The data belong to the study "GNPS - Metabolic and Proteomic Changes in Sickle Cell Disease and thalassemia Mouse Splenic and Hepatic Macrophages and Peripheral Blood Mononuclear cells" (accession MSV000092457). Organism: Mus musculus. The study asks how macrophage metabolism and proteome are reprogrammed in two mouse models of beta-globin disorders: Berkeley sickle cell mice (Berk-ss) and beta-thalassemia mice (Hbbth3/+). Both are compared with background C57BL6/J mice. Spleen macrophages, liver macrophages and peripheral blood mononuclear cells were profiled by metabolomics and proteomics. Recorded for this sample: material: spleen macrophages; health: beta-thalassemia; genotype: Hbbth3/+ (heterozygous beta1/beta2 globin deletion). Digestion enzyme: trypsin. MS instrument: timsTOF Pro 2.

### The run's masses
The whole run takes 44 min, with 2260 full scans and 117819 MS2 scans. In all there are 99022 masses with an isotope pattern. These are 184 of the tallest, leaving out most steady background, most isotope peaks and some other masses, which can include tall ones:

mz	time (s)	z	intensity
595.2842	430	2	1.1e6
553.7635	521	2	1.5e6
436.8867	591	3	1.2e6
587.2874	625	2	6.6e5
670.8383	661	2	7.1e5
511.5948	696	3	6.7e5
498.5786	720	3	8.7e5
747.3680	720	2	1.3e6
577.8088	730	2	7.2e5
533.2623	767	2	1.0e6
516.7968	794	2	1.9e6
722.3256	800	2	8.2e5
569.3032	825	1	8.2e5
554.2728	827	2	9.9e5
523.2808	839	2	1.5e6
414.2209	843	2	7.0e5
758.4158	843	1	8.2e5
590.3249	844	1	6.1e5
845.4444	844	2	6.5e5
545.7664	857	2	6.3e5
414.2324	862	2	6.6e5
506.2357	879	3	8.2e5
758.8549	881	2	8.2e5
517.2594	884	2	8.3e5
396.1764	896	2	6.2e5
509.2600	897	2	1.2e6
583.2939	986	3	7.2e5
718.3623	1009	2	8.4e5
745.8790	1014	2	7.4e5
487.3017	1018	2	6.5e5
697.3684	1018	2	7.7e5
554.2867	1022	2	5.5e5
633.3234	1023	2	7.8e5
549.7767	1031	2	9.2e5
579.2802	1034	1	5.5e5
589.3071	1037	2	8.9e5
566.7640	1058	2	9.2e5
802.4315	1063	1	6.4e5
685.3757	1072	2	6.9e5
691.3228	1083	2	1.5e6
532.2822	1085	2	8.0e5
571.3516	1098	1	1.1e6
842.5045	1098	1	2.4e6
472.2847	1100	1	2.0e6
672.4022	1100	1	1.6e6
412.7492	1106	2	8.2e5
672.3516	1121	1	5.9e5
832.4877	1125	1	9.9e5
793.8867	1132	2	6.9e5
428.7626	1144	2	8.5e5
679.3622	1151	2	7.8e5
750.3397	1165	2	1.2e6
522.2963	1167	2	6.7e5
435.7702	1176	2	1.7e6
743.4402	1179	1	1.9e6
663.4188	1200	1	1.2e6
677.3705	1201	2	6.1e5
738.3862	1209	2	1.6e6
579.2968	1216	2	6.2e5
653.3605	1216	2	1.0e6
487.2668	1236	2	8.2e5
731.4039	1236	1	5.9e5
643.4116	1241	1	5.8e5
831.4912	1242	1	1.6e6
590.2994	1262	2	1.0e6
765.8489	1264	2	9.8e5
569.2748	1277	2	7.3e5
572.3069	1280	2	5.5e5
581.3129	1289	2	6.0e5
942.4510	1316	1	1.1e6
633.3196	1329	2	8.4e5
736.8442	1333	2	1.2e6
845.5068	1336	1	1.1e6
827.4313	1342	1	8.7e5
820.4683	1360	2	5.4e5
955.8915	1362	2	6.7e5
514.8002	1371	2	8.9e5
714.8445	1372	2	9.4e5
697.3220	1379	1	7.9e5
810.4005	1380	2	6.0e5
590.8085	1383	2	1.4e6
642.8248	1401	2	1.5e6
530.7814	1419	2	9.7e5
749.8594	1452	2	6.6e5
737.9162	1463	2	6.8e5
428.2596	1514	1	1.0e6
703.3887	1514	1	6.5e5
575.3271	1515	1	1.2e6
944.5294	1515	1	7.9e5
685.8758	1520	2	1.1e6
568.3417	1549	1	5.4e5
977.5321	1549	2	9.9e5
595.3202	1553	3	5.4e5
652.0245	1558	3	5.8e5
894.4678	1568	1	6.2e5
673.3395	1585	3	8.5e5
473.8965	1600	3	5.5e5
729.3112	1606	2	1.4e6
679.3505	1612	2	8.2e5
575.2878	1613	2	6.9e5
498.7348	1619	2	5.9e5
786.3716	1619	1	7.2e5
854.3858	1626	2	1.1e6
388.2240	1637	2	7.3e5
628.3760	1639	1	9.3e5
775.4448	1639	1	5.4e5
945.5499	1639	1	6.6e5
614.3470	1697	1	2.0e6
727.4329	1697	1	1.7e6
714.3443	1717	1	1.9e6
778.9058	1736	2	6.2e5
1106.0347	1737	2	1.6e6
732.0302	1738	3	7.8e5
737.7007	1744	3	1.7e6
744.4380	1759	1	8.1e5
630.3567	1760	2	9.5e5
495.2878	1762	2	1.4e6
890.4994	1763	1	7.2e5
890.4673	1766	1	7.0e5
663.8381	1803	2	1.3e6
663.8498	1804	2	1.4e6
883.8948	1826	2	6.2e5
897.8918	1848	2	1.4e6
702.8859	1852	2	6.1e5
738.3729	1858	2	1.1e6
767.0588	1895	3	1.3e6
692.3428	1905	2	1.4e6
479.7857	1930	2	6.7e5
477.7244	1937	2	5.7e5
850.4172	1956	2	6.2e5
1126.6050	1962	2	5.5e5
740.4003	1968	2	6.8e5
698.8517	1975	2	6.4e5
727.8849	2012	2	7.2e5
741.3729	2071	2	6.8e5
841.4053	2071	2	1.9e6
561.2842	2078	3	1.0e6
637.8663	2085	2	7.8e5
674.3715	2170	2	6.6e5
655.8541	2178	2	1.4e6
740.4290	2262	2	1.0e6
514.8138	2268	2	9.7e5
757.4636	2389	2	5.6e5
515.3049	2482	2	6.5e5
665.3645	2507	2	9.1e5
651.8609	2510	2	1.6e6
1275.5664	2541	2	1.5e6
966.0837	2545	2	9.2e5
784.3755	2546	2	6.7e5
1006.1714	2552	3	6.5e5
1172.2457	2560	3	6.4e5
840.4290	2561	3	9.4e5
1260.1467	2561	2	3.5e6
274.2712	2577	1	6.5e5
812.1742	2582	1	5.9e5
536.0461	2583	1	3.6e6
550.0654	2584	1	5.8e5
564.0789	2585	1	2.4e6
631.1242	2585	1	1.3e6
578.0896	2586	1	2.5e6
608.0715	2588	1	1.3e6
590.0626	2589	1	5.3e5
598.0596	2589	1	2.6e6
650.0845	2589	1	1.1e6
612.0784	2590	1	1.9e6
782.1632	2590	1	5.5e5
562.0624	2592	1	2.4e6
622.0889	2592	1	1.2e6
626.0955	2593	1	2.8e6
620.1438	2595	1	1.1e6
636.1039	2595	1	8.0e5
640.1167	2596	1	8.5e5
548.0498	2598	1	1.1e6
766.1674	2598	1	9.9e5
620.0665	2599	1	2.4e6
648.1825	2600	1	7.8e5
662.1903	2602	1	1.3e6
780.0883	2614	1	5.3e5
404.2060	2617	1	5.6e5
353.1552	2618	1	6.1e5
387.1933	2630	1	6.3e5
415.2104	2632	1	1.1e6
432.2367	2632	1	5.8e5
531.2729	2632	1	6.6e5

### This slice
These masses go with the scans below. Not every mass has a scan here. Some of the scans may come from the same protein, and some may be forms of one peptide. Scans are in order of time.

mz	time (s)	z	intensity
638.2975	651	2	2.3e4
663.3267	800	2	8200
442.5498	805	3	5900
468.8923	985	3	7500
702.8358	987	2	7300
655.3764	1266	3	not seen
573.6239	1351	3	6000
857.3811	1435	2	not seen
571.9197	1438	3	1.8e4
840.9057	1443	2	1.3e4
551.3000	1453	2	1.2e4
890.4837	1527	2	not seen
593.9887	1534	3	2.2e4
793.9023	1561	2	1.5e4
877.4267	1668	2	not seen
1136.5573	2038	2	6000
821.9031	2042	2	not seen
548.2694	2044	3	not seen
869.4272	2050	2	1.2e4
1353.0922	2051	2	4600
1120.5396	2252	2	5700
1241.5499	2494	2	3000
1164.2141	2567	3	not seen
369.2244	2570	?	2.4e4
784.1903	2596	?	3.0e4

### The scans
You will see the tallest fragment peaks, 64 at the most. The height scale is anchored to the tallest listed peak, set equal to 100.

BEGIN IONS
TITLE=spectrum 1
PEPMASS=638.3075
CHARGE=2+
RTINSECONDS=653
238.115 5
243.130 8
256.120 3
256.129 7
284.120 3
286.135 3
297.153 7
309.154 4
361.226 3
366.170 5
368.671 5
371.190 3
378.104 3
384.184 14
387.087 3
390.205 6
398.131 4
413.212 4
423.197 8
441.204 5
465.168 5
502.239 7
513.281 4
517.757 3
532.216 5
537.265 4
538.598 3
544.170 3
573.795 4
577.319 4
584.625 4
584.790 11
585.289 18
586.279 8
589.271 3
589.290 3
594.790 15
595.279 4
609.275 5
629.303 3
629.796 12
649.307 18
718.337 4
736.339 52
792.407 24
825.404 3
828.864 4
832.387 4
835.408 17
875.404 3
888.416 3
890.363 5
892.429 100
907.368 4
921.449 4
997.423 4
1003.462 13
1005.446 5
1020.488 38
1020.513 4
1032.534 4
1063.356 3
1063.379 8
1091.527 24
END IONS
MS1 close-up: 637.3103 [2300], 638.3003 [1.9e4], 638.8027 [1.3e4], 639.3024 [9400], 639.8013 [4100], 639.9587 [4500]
Best candidate: SPAQGVSC(cam)VSQR (99%)
Source protein: Integrin alpha-D (Itgad, Q3V0T4)
Fragment ions:
* 390.205 = y3
* 649.307 = y5
* 736.339 = y6
* 368.671 = y6^2+
* 835.408 = y7
* 892.429 = y8
* 1020.488 = y9
* 1091.527 = y10
* 594.790 = y11^2+
* 256.129 = b3
* 384.184 = b4
* 441.204 = b5
* 718.337 = y6-H2O
* 875.404 = y8-NH3
* 1003.462 = y9-NH3
* 502.239 = y9-NH3^2+
* 537.265 = y10-H2O^2+
* 586.279 = y11-NH3^2+
* 238.115 = b3-H2O
* 366.170 = b4-H2O
* 423.197 = b5-H2O
* 413.212 = a5
* 629.303 = precursor-H2O^2+
* 629.796 = precursor-NH3^2+
* 297.153 = PAQ internal

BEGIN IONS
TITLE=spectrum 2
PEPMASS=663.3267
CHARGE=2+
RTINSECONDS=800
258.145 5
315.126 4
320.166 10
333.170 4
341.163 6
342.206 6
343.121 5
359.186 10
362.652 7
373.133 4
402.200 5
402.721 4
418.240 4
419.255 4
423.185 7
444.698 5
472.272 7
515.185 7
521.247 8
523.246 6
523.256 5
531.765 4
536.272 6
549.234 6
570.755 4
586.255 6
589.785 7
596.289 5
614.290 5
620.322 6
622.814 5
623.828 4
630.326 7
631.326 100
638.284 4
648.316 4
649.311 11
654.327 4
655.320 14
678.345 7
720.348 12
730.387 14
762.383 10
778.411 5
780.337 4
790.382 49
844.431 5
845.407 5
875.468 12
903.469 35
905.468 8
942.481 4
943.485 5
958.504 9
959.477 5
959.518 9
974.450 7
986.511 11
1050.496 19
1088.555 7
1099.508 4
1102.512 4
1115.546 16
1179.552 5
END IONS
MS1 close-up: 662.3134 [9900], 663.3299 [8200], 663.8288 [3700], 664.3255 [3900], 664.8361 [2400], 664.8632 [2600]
Best candidate: YRDNVAALM(ox)EK (99%)
Source protein: Serine/threonine-protein kinase VRK1 (Vrk1, Q80X41)
Fragment ions:
* 423.185 = y3
* 536.272 = y4
* 678.345 = y6
* 320.166 = b2
* 549.234 = b4
* 648.316 = b5
* 790.382 = b7
* 903.469 = b8
* 1050.496 = b9
* 1179.552 = b10
* 258.145 = y2-H2O
* 472.272 = y4-CH4SO
* 942.481 = y9-CH4SO
* 1115.546 = b10-CH4SO
* 521.247 = a4
* 762.383 = a7
* 875.468 = a8
* 631.326 = precursor-CH4SO^2+
* 654.327 = precursor-H2O^2+
* 943.485 = y9-CH4SO M+1

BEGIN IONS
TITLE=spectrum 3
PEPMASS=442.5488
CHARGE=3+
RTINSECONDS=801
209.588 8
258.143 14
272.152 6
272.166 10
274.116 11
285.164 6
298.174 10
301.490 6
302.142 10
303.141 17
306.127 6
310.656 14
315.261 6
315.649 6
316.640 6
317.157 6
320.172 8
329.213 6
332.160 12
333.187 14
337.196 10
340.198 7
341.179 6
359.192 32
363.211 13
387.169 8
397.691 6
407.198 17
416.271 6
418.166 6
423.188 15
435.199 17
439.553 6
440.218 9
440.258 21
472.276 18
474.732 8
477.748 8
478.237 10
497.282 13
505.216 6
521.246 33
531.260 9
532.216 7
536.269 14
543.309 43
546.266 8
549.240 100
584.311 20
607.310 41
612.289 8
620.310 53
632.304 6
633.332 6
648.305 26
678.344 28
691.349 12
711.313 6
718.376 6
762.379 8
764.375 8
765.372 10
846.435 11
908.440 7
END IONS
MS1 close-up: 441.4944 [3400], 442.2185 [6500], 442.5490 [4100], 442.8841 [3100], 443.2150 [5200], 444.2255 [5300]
Same neutral mass as scan 2, in a different charge state and at about the same time. Shared peaks include scan 2's b2, b4, b5, y3, y4 and y6.
Best candidate: YRDNVAALM(ox)EK (90%)
Source protein: Serine/threonine-protein kinase VRK1 (Vrk1, Q80X41)
Fragment ions:
* 423.188 = y3
* 536.269 = y4
* 607.310 = y5
* 678.344 = y6
* 320.172 = b2
* 435.199 = b3
* 549.240 = b4
* 648.305 = b5
* 258.143 = y2-H2O
* 359.192 = y3-CH4SO
* 472.276 = y4-CH4SO
* 543.309 = y5-CH4SO
* 303.141 = b2-NH3
* 418.166 = b3-NH3
* 209.588 = b3-NH3^2+
* 532.216 = b4-NH3
* 315.649 = b5-H2O^2+
* 407.198 = a3
* 521.246 = a4
* 620.310 = a5
* 332.160 = ALM(ox) internal

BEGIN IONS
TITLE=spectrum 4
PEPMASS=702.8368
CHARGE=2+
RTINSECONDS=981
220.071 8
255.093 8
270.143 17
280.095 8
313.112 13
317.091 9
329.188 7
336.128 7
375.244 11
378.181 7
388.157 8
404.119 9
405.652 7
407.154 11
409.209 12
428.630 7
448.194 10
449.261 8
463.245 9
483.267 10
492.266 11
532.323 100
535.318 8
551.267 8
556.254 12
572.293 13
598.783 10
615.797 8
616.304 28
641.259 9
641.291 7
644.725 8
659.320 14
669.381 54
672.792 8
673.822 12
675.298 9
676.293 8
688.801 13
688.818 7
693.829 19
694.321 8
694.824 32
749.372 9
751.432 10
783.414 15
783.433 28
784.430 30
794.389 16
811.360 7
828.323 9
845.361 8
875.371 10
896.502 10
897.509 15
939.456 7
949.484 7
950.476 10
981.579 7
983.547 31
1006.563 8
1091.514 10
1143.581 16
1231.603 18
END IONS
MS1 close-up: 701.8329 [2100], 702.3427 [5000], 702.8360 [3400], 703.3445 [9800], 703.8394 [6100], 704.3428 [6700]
Best candidate: SSSC(cam)SINHPIFR (99%)
Source protein: Integrin alpha-D (Itgad, Q3V0T4)
Fragment ions:
* 532.323 = y4
* 669.381 = y5
* 783.433 = y6
* 896.502 = y7
* 983.547 = y8
* 492.266 = y8^2+
* 1143.581 = y9
* 572.293 = y9^2+
* 615.797 = y10^2+
* 659.320 = y11^2+
* 483.267 = y8-H2O^2+
* 404.119 = b4-H2O
* 693.829 = precursor-H2O^2+
* 694.321 = precursor-NH3^2+

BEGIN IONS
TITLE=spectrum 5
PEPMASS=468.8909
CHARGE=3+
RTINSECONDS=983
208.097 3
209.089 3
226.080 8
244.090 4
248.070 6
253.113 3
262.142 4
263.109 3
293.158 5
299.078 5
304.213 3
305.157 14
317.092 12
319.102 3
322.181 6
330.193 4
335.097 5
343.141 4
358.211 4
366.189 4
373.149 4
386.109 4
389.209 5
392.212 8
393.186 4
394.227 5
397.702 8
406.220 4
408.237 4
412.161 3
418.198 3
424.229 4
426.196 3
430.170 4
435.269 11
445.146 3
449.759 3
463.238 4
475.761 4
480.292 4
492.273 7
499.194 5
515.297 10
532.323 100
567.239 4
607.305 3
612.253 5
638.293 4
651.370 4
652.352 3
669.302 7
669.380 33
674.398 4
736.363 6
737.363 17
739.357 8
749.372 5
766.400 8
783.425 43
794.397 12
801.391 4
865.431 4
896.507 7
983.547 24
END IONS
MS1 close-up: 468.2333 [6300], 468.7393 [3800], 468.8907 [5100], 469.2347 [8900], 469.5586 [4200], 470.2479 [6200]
Same neutral mass as scan 4, at another charge and at about the same time. The peaks in common include scan 4's y4, y5, y6, y7, y8 and y8^2+.
Best candidate: SSSC(cam)SINHPIFR (99%)
Source protein: Integrin alpha-D (Itgad, Q3V0T4)
Fragment ions:
* 322.181 = y2
* 435.269 = y3
* 532.323 = y4
* 669.380 = y5
* 783.425 = y6
* 392.212 = y6^2+
* 896.507 = y7
* 983.547 = y8
* 492.273 = y8^2+
* 305.157 = y2-NH3
* 515.297 = y4-NH3
* 652.352 = y5-NH3
* 766.400 = y6-NH3
* 244.090 = b3-H2O
* 248.070 = SC(cam) internal
* 358.211 = PIF internal

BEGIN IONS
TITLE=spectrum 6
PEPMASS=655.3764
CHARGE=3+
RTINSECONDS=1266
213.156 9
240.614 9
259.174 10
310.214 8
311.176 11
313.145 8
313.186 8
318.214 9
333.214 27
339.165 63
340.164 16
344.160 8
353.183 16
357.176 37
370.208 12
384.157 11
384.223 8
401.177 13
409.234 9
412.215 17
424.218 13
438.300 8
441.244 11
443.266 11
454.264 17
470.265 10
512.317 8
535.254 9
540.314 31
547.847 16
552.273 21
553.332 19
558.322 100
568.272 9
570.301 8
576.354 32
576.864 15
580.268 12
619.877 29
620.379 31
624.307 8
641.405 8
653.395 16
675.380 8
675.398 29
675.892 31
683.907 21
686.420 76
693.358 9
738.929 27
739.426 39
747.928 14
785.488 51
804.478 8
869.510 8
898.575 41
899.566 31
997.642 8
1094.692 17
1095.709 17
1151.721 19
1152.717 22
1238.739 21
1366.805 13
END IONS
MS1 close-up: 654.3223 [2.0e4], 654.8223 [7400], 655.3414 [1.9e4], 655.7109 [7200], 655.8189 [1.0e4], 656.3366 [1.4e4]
Best candidate: EVQLQQSGPVLVKPGASVK (99%)
Source protein: Immunoglobulin heavy variable V1-19 (Ighv1-19, A0A0A6YWX0)
Fragment ions:
* 333.214 = y3
* 558.322 = y6
* 686.420 = y7
* 785.488 = y8
* 898.575 = y9
* 997.642 = y10
* 1094.692 = y11
* 547.847 = y11^2+
* 1151.721 = y12
* 576.354 = y12^2+
* 1238.739 = y13
* 619.877 = y13^2+
* 1366.805 = y14
* 683.907 = y14^2+
* 747.928 = y15^2+
* 804.478 = y16^2+
* 357.176 = b3
* 470.265 = b4
* 443.266 = y5-H2O
* 540.314 = y6-H2O
* 675.398 = y14-NH3^2+
* 738.929 = y15-H2O^2+
* 739.426 = y15-NH3^2+
* 339.165 = b3-H2O
* 310.214 = PVL internal
* 370.208 = QLQ internal
* 401.177 = QQSG internal
* 620.379 = y13^2+ M+1
* 1152.717 = y12 M+1

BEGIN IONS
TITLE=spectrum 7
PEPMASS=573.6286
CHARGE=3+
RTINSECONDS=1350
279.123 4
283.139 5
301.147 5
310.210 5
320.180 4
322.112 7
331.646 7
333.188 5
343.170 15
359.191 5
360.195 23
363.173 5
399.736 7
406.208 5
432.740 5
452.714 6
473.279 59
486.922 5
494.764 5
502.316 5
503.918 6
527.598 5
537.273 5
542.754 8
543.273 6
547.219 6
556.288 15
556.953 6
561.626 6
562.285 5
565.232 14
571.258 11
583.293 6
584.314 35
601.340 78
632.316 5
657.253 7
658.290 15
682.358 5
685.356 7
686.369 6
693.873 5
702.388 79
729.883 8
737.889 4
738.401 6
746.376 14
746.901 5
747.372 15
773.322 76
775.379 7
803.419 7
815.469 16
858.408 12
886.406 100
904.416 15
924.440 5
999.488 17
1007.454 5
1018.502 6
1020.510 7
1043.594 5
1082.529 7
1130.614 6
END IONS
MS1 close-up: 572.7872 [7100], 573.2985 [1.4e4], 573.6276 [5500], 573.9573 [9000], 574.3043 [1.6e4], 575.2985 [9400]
Best candidate: EPPQHSDLLTQIQGR (99%)
Source protein: Integrin alpha-D (Itgad, Q3V0T4)
Fragment ions:
* 360.195 = y3
* 473.279 = y4
* 601.340 = y5
* 702.388 = y6
* 815.469 = y7
* 1043.594 = y9
* 1130.614 = y10
* 746.901 = y13^2+
* 904.416 = b8
* 452.714 = b8^2+
* 343.170 = y3-NH3
* 584.314 = y5-NH3
* 685.356 = y6-NH3
* 737.889 = y13-H2O^2+
* 571.258 = b5-H2O
* 658.290 = b6-H2O
* 773.322 = b7-H2O
* 886.406 = b8-H2O
* 999.488 = b9-H2O
* 565.232 = PQHSD internal

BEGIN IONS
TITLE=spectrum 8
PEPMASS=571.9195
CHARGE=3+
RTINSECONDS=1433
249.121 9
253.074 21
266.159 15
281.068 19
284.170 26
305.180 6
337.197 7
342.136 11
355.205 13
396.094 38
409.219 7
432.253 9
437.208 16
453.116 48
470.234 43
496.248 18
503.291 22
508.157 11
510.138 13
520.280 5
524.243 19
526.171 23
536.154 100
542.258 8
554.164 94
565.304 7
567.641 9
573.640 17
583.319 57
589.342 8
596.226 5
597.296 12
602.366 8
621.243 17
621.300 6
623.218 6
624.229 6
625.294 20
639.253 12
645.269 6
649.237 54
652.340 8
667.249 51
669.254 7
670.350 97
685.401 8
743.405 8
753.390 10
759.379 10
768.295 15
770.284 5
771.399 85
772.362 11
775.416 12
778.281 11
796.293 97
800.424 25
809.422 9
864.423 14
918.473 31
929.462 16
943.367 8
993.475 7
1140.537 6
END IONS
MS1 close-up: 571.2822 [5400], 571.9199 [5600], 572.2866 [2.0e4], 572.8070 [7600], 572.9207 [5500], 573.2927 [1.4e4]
Best candidate: C(pyrocam)HDGTLEFTSIDAHK (75%)
Source protein: Serine/threonine-protein kinase VRK1 (Vrk1, Q80X41), if the peptide is right
Fragment ions:
* 284.170 = y2
* 355.205 = y3
* 470.234 = y4
* 583.319 = y5
* 670.350 = y6
* 771.399 = y7
* 918.473 = y8
* 281.068 = b2
* 396.094 = b3
* 453.116 = b4
* 554.164 = b5
* 667.249 = b6
* 796.293 = b7
* 943.367 = b8
* 266.159 = y2-H2O
* 337.197 = y3-H2O
* 565.304 = y5-H2O
* 652.340 = y6-H2O
* 753.390 = y7-H2O
* 536.154 = b5-H2O
* 649.237 = b6-H2O
* 778.281 = b7-H2O
* 253.074 = a2
* 526.171 = a5
* 639.253 = a6
* 768.295 = a7
* 249.121 = FT internal

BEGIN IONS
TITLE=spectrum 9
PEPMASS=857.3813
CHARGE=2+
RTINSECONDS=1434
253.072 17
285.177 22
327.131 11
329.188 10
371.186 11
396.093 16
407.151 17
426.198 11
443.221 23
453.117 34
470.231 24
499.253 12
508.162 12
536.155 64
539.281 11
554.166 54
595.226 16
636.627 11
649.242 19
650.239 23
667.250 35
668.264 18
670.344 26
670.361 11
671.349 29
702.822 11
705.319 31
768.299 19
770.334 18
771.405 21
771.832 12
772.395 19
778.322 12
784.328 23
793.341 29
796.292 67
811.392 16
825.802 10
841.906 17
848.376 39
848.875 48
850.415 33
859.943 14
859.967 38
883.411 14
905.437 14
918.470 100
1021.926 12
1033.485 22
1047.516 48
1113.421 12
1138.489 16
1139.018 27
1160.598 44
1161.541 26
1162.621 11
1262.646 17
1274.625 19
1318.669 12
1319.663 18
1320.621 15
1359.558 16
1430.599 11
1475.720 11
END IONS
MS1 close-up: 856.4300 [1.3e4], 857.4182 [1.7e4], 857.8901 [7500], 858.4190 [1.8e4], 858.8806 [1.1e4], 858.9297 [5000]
Best candidate: C(pyrocam)HDGTLEFTSIDAHK (70%)
Source protein: Serine/threonine-protein kinase VRK1 (Vrk1, Q80X41), if the peptide is right
Fragment ions:
* 470.231 = y4
* 670.344 = y6
* 771.405 = y7
* 918.470 = y8
* 1047.516 = y9
* 1160.598 = y10
* 1318.669 = y12
* 396.093 = b3
* 453.117 = b4
* 554.166 = b5
* 667.250 = b6
* 796.292 = b7
* 1359.558 = b12
* 1430.599 = b13
* 784.328 = b14^2+
* 536.155 = b5-H2O
* 649.242 = b6-H2O
* 1113.421 = b10-H2O
* 253.072 = a2
* 768.299 = a7
* 848.376 = precursor-H2O^2+
* 848.875 = precursor-NH3^2+
* 1319.663 = y12 M+1

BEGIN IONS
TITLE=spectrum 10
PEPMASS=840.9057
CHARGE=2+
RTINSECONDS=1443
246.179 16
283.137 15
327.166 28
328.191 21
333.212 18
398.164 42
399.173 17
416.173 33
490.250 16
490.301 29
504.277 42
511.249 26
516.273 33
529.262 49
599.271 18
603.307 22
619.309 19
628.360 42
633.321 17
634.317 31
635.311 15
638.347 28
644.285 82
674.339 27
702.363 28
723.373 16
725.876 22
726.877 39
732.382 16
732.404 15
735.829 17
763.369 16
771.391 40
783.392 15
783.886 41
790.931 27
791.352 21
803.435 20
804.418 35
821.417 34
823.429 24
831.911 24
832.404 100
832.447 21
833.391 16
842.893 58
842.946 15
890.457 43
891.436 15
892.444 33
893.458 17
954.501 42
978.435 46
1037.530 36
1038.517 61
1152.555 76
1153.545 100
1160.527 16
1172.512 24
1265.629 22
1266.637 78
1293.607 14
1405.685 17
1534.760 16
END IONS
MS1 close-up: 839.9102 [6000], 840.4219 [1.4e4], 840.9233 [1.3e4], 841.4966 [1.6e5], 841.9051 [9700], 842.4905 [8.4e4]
Best candidate: DDGKLDFSAVENGSVK (99%)
Source protein: Serine/threonine-protein kinase VRK1 (Vrk1, Q80X41)
Fragment ions:
* 246.179 = y2
* 333.212 = y3
* 504.277 = y5
* 633.321 = y6
* 732.382 = y7
* 803.435 = y8
* 890.457 = y9
* 1037.530 = y10
* 1152.555 = y11
* 1265.629 = y12
* 725.876 = y14^2+
* 783.392 = y15^2+
* 416.173 = b4
* 529.262 = b5
* 644.285 = b6
* 791.352 = b7
* 398.164 = b4-H2O
* 511.249 = b5-H2O
* 1160.527 = b11-NH3
* 831.911 = precursor-H2O^2+
* 832.404 = precursor-NH3^2+
Likely co-fragmented peptide: KQASGFQLFASPSGQK [z=2] - y5 516.273, y6 603.307, y7 674.339, y8 821.417, y12 1266.637, b15 1534.760

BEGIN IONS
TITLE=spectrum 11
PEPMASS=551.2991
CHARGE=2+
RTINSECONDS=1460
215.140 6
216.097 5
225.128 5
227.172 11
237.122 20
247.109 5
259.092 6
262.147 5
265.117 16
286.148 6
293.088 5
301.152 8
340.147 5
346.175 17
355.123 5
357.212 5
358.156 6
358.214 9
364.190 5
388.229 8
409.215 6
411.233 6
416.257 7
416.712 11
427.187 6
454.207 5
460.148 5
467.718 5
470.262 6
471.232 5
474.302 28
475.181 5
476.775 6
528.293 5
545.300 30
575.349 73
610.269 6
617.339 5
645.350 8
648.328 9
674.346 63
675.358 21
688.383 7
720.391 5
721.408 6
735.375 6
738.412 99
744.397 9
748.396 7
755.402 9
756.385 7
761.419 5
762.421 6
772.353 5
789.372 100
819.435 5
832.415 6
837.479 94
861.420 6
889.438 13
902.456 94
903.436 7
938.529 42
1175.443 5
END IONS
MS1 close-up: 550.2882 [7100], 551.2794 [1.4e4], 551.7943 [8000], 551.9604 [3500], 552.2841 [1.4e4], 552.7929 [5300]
Best candidate: YTVYTVISR (99%)
Source protein: Integrin alpha-D (Itgad, Q3V0T4)
Fragment ions:
* 262.147 = y2
* 474.302 = y4
* 575.349 = y5
* 738.412 = y6
* 837.479 = y7
* 938.529 = y8
* 265.117 = b2
* 247.109 = b2-H2O
* 346.175 = b3-H2O
* 237.122 = a2
Likely co-fragmented peptide: SILDEELQR [z=2] - y3 416.257, y4 545.300, y5 674.346, y6 789.372, y7 902.456

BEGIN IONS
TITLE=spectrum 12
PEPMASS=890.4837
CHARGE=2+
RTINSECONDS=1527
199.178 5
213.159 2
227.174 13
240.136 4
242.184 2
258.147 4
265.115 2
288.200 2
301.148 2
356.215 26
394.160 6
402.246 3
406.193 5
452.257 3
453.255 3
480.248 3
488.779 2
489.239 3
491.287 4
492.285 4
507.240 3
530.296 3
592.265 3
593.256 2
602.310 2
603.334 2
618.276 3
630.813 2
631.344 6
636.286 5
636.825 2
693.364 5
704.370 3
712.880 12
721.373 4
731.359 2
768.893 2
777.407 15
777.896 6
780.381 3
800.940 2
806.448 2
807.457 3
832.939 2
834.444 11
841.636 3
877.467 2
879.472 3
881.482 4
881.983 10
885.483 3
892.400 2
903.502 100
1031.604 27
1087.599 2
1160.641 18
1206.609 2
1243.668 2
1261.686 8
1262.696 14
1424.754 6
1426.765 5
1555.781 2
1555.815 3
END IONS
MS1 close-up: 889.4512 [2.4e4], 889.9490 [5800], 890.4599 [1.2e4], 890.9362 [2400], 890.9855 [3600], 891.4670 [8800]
Best candidate: LLEYTEKPLYQNLR (99%)
Source protein: Serine/threonine-protein kinase VRK1 (Vrk1, Q80X41)
Fragment ions:
* 288.200 = y2
* 402.246 = y3
* 530.296 = y4
* 693.364 = y5
* 806.448 = y6
* 903.502 = y7
* 452.257 = y7^2+
* 1031.604 = y8
* 1160.641 = y9
* 1261.686 = y10
* 631.344 = y10^2+
* 1424.754 = y11
* 712.880 = y11^2+
* 777.407 = y12^2+
* 227.174 = b2
* 356.215 = b3
* 877.467 = b7
* 1087.599 = b9
* 1243.668 = y10-H2O
* 704.370 = y11-NH3^2+
* 768.893 = y12-NH3^2+
* 602.310 = b5-H2O
* 731.359 = b6-H2O
* 199.178 = a2
* 881.482 = precursor-H2O^2+
* 881.983 = precursor-NH3^2+
* 265.115 = YT internal
* 394.160 = EYT internal
* 406.193 = LEY internal
* 507.240 = LEYT internal

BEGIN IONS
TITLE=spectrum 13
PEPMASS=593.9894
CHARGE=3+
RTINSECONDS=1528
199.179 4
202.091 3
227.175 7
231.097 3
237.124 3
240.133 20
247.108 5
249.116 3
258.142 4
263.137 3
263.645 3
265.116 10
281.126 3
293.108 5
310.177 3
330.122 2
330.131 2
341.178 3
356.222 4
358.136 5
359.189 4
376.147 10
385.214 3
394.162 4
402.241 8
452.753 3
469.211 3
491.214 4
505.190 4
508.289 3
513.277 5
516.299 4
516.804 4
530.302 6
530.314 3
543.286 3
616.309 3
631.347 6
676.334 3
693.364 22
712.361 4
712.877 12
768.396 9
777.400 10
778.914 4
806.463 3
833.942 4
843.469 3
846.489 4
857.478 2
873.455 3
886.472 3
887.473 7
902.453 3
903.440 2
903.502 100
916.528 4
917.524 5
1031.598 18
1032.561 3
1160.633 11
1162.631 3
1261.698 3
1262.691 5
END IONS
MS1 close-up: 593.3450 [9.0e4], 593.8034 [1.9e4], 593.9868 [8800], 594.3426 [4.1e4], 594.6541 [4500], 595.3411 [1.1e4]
The same neutral mass as scan 12, in a different charge state and at about the same time. Recurring here: that scan's y5, y7, y8, y9, y10, y10^2+, y11^2+ and y12^2+.
Best candidate: LLEYTEKPLYQNLR (99%)
Source protein: Serine/threonine-protein kinase VRK1 (Vrk1, Q80X41)
Fragment ions:
* 402.241 = y3
* 530.302 = y4
* 693.364 = y5
* 903.502 = y7
* 1031.598 = y8
* 516.299 = y8^2+
* 1160.633 = y9
* 1261.698 = y10
* 631.347 = y10^2+
* 712.877 = y11^2+
* 777.400 = y12^2+
* 833.942 = y13^2+
* 227.175 = b2
* 356.222 = b3
* 385.214 = y3-NH3
* 513.277 = y4-NH3
* 676.334 = y5-NH3
* 886.472 = y7-NH3
* 768.396 = y12-H2O^2+
* 199.179 = a2
* 231.097 = TE internal
* 237.124 = YT-CO internal
* 240.133 = EK-H2O internal
* 247.108 = YT-H2O internal
* 258.142 = EK internal
* 265.116 = YT internal
* 341.178 = TEK-H2O internal
* 359.189 = TEK internal
* 376.147 = EYT-H2O internal
* 394.162 = EYT internal
* 616.309 = PLYQN internal
* 516.804 = y8^2+ M+1

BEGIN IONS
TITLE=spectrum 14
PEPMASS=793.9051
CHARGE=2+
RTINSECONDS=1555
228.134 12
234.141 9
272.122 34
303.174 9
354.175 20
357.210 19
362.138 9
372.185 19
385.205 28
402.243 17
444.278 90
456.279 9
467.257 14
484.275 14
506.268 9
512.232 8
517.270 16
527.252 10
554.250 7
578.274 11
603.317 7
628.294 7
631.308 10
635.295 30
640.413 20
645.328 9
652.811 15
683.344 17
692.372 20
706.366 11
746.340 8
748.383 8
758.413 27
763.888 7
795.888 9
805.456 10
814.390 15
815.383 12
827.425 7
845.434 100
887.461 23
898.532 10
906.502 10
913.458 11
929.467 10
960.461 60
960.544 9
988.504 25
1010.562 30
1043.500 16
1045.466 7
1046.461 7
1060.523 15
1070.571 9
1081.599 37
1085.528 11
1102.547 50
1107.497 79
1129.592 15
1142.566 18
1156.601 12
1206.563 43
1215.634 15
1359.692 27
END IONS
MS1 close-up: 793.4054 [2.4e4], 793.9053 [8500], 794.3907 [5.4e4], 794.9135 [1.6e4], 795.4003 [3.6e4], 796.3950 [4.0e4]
Best candidate: NLGSINTELQDVQR (99%)
Source protein: Vesicle-trafficking protein SEC22b (Sec22b, O08547)
Fragment ions:
* 303.174 = y2
* 402.243 = y3
* 517.270 = y4
* 645.328 = y5
* 758.413 = y6
* 887.461 = y7
* 988.504 = y8
* 1102.547 = y9
* 1215.634 = y10
* 1359.692 = y12
* 228.134 = b2
* 372.185 = b4
* 628.294 = y5-NH3
* 1085.528 = y9-NH3
* 354.175 = b4-H2O
* 467.257 = b5-H2O
* 683.344 = b7-NH3

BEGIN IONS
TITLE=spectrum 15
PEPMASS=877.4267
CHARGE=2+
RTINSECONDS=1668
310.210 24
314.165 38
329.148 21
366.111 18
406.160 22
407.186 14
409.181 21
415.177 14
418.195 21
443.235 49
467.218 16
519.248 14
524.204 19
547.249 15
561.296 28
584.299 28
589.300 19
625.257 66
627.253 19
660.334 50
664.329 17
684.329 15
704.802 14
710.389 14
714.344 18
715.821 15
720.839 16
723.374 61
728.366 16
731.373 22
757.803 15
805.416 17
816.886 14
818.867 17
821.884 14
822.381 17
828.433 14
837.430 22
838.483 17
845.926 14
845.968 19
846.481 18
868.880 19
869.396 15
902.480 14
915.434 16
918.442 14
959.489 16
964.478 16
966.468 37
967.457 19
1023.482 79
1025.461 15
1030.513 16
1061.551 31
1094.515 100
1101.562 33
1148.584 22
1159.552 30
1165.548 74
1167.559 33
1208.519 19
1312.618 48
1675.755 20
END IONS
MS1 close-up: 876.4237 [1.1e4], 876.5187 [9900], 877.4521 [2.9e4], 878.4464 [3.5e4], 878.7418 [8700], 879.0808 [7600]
Best candidate: LAEQFAAGEVLTDM(ox)SR (99%)
Source protein: Serine/threonine-protein kinase VRK1 (Vrk1, Q80X41)
Fragment ions:
* 409.181 = y3
* 524.204 = y4
* 625.257 = y5
* 966.468 = y8
* 1023.482 = y9
* 1094.515 = y10
* 1165.548 = y11
* 1312.618 = y12
* 720.839 = y13^2+
* 314.165 = b3
* 589.300 = b5
* 660.334 = b6
* 731.373 = b7
* 1030.513 = y10-CH4SO
* 714.344 = b7-NH3
* 329.148 = AEQ internal

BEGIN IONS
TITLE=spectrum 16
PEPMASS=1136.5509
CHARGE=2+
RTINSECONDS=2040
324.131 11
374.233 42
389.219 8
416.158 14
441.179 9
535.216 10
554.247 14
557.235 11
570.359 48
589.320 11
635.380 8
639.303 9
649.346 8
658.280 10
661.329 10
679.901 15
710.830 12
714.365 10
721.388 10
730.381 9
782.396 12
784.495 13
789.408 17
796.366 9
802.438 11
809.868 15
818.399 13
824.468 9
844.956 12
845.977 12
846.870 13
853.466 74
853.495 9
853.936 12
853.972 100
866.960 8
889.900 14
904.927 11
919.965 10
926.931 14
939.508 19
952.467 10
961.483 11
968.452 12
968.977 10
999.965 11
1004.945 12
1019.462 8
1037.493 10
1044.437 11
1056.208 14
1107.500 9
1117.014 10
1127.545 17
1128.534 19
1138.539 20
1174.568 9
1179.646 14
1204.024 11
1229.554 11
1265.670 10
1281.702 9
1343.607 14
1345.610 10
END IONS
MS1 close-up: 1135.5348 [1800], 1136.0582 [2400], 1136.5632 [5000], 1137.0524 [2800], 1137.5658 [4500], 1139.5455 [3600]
Best candidate: no peptide assigned

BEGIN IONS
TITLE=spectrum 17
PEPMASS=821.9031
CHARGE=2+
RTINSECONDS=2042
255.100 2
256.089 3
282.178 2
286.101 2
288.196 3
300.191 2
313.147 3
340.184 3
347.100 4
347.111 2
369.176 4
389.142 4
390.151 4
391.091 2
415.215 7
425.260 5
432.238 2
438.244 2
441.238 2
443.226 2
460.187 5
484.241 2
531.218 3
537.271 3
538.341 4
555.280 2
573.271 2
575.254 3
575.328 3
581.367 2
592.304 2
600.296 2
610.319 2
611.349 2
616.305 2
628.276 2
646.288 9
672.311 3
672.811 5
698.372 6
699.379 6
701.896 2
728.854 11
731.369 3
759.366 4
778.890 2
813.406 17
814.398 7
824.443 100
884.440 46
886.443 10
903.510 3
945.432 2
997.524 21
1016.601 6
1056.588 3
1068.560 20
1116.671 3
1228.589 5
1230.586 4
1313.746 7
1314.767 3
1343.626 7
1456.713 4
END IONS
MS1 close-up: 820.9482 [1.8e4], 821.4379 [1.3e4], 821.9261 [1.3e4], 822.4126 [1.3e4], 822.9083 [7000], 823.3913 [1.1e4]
Best candidate: SVLDC(cam)AIADC(cam)LHLR (99%)
Source protein: Integrin alpha-D (Itgad, Q3V0T4)
Fragment ions:
* 425.260 = y3
* 538.341 = y4
* 698.372 = y5
* 813.406 = y6
* 884.440 = y7
* 997.524 = y8
* 1068.560 = y9
* 1228.589 = y10
* 1343.626 = y11
* 672.311 = y11^2+
* 1456.713 = y12
* 728.854 = y12^2+
* 300.191 = b3
* 415.215 = b4
* 575.254 = b5
* 646.288 = b6
* 759.366 = b7
* 945.432 = b9
* 282.178 = b3-H2O
* 628.276 = b6-H2O
* 347.100 = DC(cam)A internal
* 460.187 = LDC(cam)A internal
* 672.811 = y11^2+ M+1

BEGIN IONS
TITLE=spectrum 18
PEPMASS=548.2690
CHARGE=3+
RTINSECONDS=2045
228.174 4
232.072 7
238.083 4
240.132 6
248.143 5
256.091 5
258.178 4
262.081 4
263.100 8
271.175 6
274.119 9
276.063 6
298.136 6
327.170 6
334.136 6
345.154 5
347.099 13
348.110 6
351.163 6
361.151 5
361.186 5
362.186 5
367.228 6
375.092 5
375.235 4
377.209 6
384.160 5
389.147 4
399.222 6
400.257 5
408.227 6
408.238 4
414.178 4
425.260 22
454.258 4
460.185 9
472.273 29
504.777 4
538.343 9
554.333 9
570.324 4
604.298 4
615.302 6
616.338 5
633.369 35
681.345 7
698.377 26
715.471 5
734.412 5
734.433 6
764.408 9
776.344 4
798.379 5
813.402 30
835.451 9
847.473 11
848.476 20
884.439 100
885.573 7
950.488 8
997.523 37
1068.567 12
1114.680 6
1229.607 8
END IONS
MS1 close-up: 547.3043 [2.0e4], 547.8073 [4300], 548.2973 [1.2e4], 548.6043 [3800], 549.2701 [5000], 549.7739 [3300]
The same neutral mass as scan 17, in a different charge state and at about the same time. The peaks in common include that scan's y3, y4, y5, y6, y7, y8 and y9.
Best candidate: SVLDC(cam)AIADC(cam)LHLR (99%)
Source protein: Integrin alpha-D (Itgad, Q3V0T4)
Fragment ions:
* 425.260 = y3
* 538.343 = y4
* 698.377 = y5
* 813.402 = y6
* 884.439 = y7
* 997.523 = y8
* 1068.567 = y9
* 271.175 = y2-NH3
* 408.238 = y3-NH3
* 681.345 = y5-NH3
* 347.099 = DC(cam)A internal
* 389.147 = LDC(cam) internal
* 460.185 = LDC(cam)A internal

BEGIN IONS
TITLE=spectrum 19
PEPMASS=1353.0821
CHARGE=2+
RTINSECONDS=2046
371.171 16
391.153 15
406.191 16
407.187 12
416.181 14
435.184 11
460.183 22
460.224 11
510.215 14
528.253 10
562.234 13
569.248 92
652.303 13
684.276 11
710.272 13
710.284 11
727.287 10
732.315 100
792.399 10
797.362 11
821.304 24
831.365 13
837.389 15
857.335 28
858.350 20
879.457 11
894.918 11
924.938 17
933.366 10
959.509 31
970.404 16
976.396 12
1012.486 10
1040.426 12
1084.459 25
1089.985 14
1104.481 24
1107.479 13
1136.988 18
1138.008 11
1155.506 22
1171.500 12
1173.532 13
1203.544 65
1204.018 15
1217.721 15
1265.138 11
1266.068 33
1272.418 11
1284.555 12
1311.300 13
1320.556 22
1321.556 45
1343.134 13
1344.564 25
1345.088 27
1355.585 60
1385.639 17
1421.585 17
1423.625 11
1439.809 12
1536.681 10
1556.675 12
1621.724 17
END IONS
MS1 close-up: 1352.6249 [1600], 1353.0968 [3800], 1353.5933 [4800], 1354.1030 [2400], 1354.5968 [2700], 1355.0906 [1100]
Best candidate: SSSTAYMELNSLTSEDSAVYYC(cam)AR (90%)
Source protein: Immunoglobulin heavy variable V1-19 (Ighv1-19, A0A0A6YWX0)
Fragment ions:
* 406.191 = y3
* 569.248 = y4
* 732.315 = y5
* 1104.481 = y9
* 1320.556 = y11
* 1421.585 = y12
* 1621.724 = y14
* 924.938 = y16^2+
* 1266.068 = y22^2+
* 857.335 = b8
* 970.404 = b9
* 1084.459 = b10
* 1171.500 = b11
* 1284.555 = b12
* 1385.639 = b13
* 416.181 = b5-H2O
* 710.284 = b7-H2O
* 1344.564 = precursor-NH3^2+

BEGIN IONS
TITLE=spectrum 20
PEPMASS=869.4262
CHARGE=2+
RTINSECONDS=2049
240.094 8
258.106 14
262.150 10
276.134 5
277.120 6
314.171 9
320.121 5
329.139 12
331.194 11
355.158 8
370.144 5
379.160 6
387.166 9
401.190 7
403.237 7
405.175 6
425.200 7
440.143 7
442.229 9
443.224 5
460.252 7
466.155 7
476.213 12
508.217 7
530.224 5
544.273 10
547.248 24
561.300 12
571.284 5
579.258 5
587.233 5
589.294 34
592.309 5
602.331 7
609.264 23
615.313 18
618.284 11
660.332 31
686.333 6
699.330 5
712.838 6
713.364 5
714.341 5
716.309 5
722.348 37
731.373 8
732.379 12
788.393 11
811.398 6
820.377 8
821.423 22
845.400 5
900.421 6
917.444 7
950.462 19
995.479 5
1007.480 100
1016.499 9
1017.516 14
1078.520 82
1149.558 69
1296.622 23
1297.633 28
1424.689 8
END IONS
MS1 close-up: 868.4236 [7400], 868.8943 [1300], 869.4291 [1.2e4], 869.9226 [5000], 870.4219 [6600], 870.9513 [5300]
Against scan 15, this peptide measures about 16.00 Da lighter. Recurring here: that scan's b3, b5, b6 and b7. Moved by the same mass: that scan's y5 to 609.264, y8 to 950.462, y9 to 1007.480, y10 to 1078.520, y11 to 1149.558.
Best candidate: LAEQFAAGEVLTDMSR (99%)
Source protein: Serine/threonine-protein kinase VRK1 (Vrk1, Q80X41)
Fragment ions:
* 262.150 = y2
* 508.217 = y4
* 609.264 = y5
* 722.348 = y6
* 821.423 = y7
* 950.462 = y8
* 1007.480 = y9
* 1078.520 = y10
* 1149.558 = y11
* 1296.622 = y12
* 1424.689 = y13
* 712.838 = y13^2+
* 314.171 = b3
* 442.229 = b4
* 589.294 = b5
* 660.332 = b6
* 731.373 = b7
* 788.393 = b8
* 917.444 = b9
* 1016.499 = b10
* 425.200 = b4-NH3
* 571.284 = b5-H2O
* 713.364 = b7-H2O
* 714.341 = b7-NH3
* 900.421 = b9-NH3
* 561.300 = a5
* 258.106 = EQ internal
* 276.134 = QF internal
* 387.166 = EQF-H2O internal
* 405.175 = EQF internal
* 476.213 = AEQF internal
* 1297.633 = y12 M+1

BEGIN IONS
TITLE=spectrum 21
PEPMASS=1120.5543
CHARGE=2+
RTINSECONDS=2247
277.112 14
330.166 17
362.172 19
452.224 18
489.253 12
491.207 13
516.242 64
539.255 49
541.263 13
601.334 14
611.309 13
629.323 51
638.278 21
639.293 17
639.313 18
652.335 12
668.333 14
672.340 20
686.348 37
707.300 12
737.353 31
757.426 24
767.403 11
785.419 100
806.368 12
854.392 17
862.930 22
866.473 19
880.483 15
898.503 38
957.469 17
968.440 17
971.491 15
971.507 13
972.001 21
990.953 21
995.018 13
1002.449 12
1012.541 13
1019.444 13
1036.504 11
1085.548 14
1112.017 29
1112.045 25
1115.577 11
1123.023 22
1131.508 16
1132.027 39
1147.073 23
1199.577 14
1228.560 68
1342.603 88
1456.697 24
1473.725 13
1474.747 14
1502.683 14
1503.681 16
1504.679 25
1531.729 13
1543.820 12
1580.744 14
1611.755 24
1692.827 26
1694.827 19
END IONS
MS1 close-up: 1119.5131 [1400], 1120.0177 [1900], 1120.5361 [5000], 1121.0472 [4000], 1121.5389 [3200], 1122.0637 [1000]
Best candidate: SLEWIGVINPYNGGTSYNQK (99%)
Source protein: Immunoglobulin heavy variable V1-19 (Ighv1-19, A0A0A6YWX0)
Fragment ions:
* 639.313 = y5
* 854.392 = y8
* 968.440 = y9
* 1131.508 = y10
* 1228.560 = y11
* 1342.603 = y12
* 1611.755 = y15
* 862.930 = y16^2+
* 330.166 = b3
* 516.242 = b4
* 629.323 = b5
* 686.348 = b6
* 785.419 = b7
* 898.503 = b8
* 1012.541 = b9
* 611.309 = b5-H2O
* 668.333 = b6-H2O
* 767.403 = b7-H2O
* 880.483 = b8-H2O
* 601.334 = a5
* 757.426 = a7
* 1112.045 = precursor-NH3^2+

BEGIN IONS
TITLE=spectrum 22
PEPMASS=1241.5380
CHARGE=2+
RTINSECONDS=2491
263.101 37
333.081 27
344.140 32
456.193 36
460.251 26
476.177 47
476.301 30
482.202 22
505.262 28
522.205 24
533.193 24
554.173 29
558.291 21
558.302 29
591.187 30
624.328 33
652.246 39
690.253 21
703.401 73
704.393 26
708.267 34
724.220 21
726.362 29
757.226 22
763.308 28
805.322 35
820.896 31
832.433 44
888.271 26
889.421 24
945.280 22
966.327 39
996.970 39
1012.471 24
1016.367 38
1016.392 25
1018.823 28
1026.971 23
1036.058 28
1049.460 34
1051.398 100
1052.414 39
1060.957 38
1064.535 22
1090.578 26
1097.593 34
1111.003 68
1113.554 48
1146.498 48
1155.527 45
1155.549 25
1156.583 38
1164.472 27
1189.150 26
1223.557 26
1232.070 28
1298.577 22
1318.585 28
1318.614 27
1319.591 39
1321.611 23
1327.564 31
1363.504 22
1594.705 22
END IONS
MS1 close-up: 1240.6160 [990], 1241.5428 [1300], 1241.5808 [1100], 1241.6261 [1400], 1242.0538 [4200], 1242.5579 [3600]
Best candidate: FDVEC(cam)GDEVLYC(cam)YEVQLESK (90%)
Source protein: N-alpha-acetyltransferase 40 (Naa40, Q8VE10)
Fragment ions:
* 703.401 = y6
* 832.433 = y7
* 1155.527 = y9
* 1318.585 = y10
* 1060.957 = y17^2+
* 263.101 = b2
* 708.267 = b6
* 1051.398 = b9
* 1164.472 = b10
* 1327.564 = b11
* 690.253 = b6-H2O
* 1146.498 = b10-H2O
* 505.262 = EVLY internal
* 1319.591 = y10 M+1

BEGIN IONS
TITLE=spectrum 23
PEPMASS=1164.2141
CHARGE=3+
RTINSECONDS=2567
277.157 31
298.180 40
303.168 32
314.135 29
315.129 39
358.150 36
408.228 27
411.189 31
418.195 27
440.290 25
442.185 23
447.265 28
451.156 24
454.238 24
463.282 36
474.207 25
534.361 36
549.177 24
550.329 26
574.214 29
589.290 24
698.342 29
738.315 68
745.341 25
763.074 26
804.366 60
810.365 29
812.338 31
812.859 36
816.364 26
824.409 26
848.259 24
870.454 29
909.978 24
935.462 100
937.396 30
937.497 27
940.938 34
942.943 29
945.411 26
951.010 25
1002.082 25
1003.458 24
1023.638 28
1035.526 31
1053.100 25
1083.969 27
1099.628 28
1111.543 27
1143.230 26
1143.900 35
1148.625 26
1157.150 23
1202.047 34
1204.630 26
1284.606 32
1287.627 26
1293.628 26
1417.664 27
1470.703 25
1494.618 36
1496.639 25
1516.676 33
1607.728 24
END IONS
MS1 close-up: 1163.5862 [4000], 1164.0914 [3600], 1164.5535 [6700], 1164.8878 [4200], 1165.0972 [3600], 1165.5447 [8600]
Best candidate: not identified

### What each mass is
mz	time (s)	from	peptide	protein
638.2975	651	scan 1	SPAQGVSC(cam)VSQR	Itgad
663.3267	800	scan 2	YRDNVAALM(ox)EK	Vrk1
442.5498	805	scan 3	YRDNVAALM(ox)EK	Vrk1
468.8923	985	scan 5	SSSC(cam)SINHPIFR	Itgad
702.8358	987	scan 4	SSSC(cam)SINHPIFR	Itgad
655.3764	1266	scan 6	EVQLQQSGPVLVKPGASVK	Ighv1-19
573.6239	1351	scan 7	EPPQHSDLLTQIQGR	Itgad
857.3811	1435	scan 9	C(pyrocam)HDGTLEFTSIDAHK (uncertain)	Vrk1, if the peptide is right
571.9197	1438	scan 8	C(pyrocam)HDGTLEFTSIDAHK (uncertain)	Vrk1, if the peptide is right
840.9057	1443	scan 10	DDGKLDFSAVENGSVK	Vrk1
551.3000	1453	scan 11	YTVYTVISR	Itgad
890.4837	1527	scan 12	LLEYTEKPLYQNLR	Vrk1
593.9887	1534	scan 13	LLEYTEKPLYQNLR	Vrk1
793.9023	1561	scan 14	NLGSINTELQDVQR	Sec22b
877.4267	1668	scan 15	LAEQFAAGEVLTDM(ox)SR	Vrk1
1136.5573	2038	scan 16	not assigned	-
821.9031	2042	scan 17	SVLDC(cam)AIADC(cam)LHLR	Itgad
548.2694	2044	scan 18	SVLDC(cam)AIADC(cam)LHLR	Itgad
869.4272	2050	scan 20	LAEQFAAGEVLTDMSR	Vrk1
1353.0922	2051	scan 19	SSSTAYMELNSLTSEDSAVYYC(cam)AR	Ighv1-19
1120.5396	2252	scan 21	SLEWIGVINPYNGGTSYNQK	Ighv1-19
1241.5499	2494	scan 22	FDVEC(cam)GDEVLYC(cam)YEVQLESK	Naa40
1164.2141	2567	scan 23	not assigned	-
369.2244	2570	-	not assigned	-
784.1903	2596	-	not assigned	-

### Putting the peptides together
- Scans 1, 4, 5, 7, 11, 17 and 18: 5 peptides of Integrin alpha-D (Itgad, Q3V0T4). These scans cover residues 864-875, 926-934 and 993-1033 of its 1168 residues.
- Scans 2, 3, 10, 12, 13, 15 and 20: 4 peptides of Serine/threonine-protein kinase VRK1 (Vrk1, Q80X41). These scans cover residues 19-34, 278-288, 308-321 and 335-350 of its 440 residues. Scans 8 and 9 may belong here too.
- Scans 6, 19 and 21: 3 peptides of Immunoglobulin heavy variable V1-19 (Ighv1-19, A0A0A6YWX0). These scans cover residues 20-38, 63-82 and 94-117 of its 117 residues.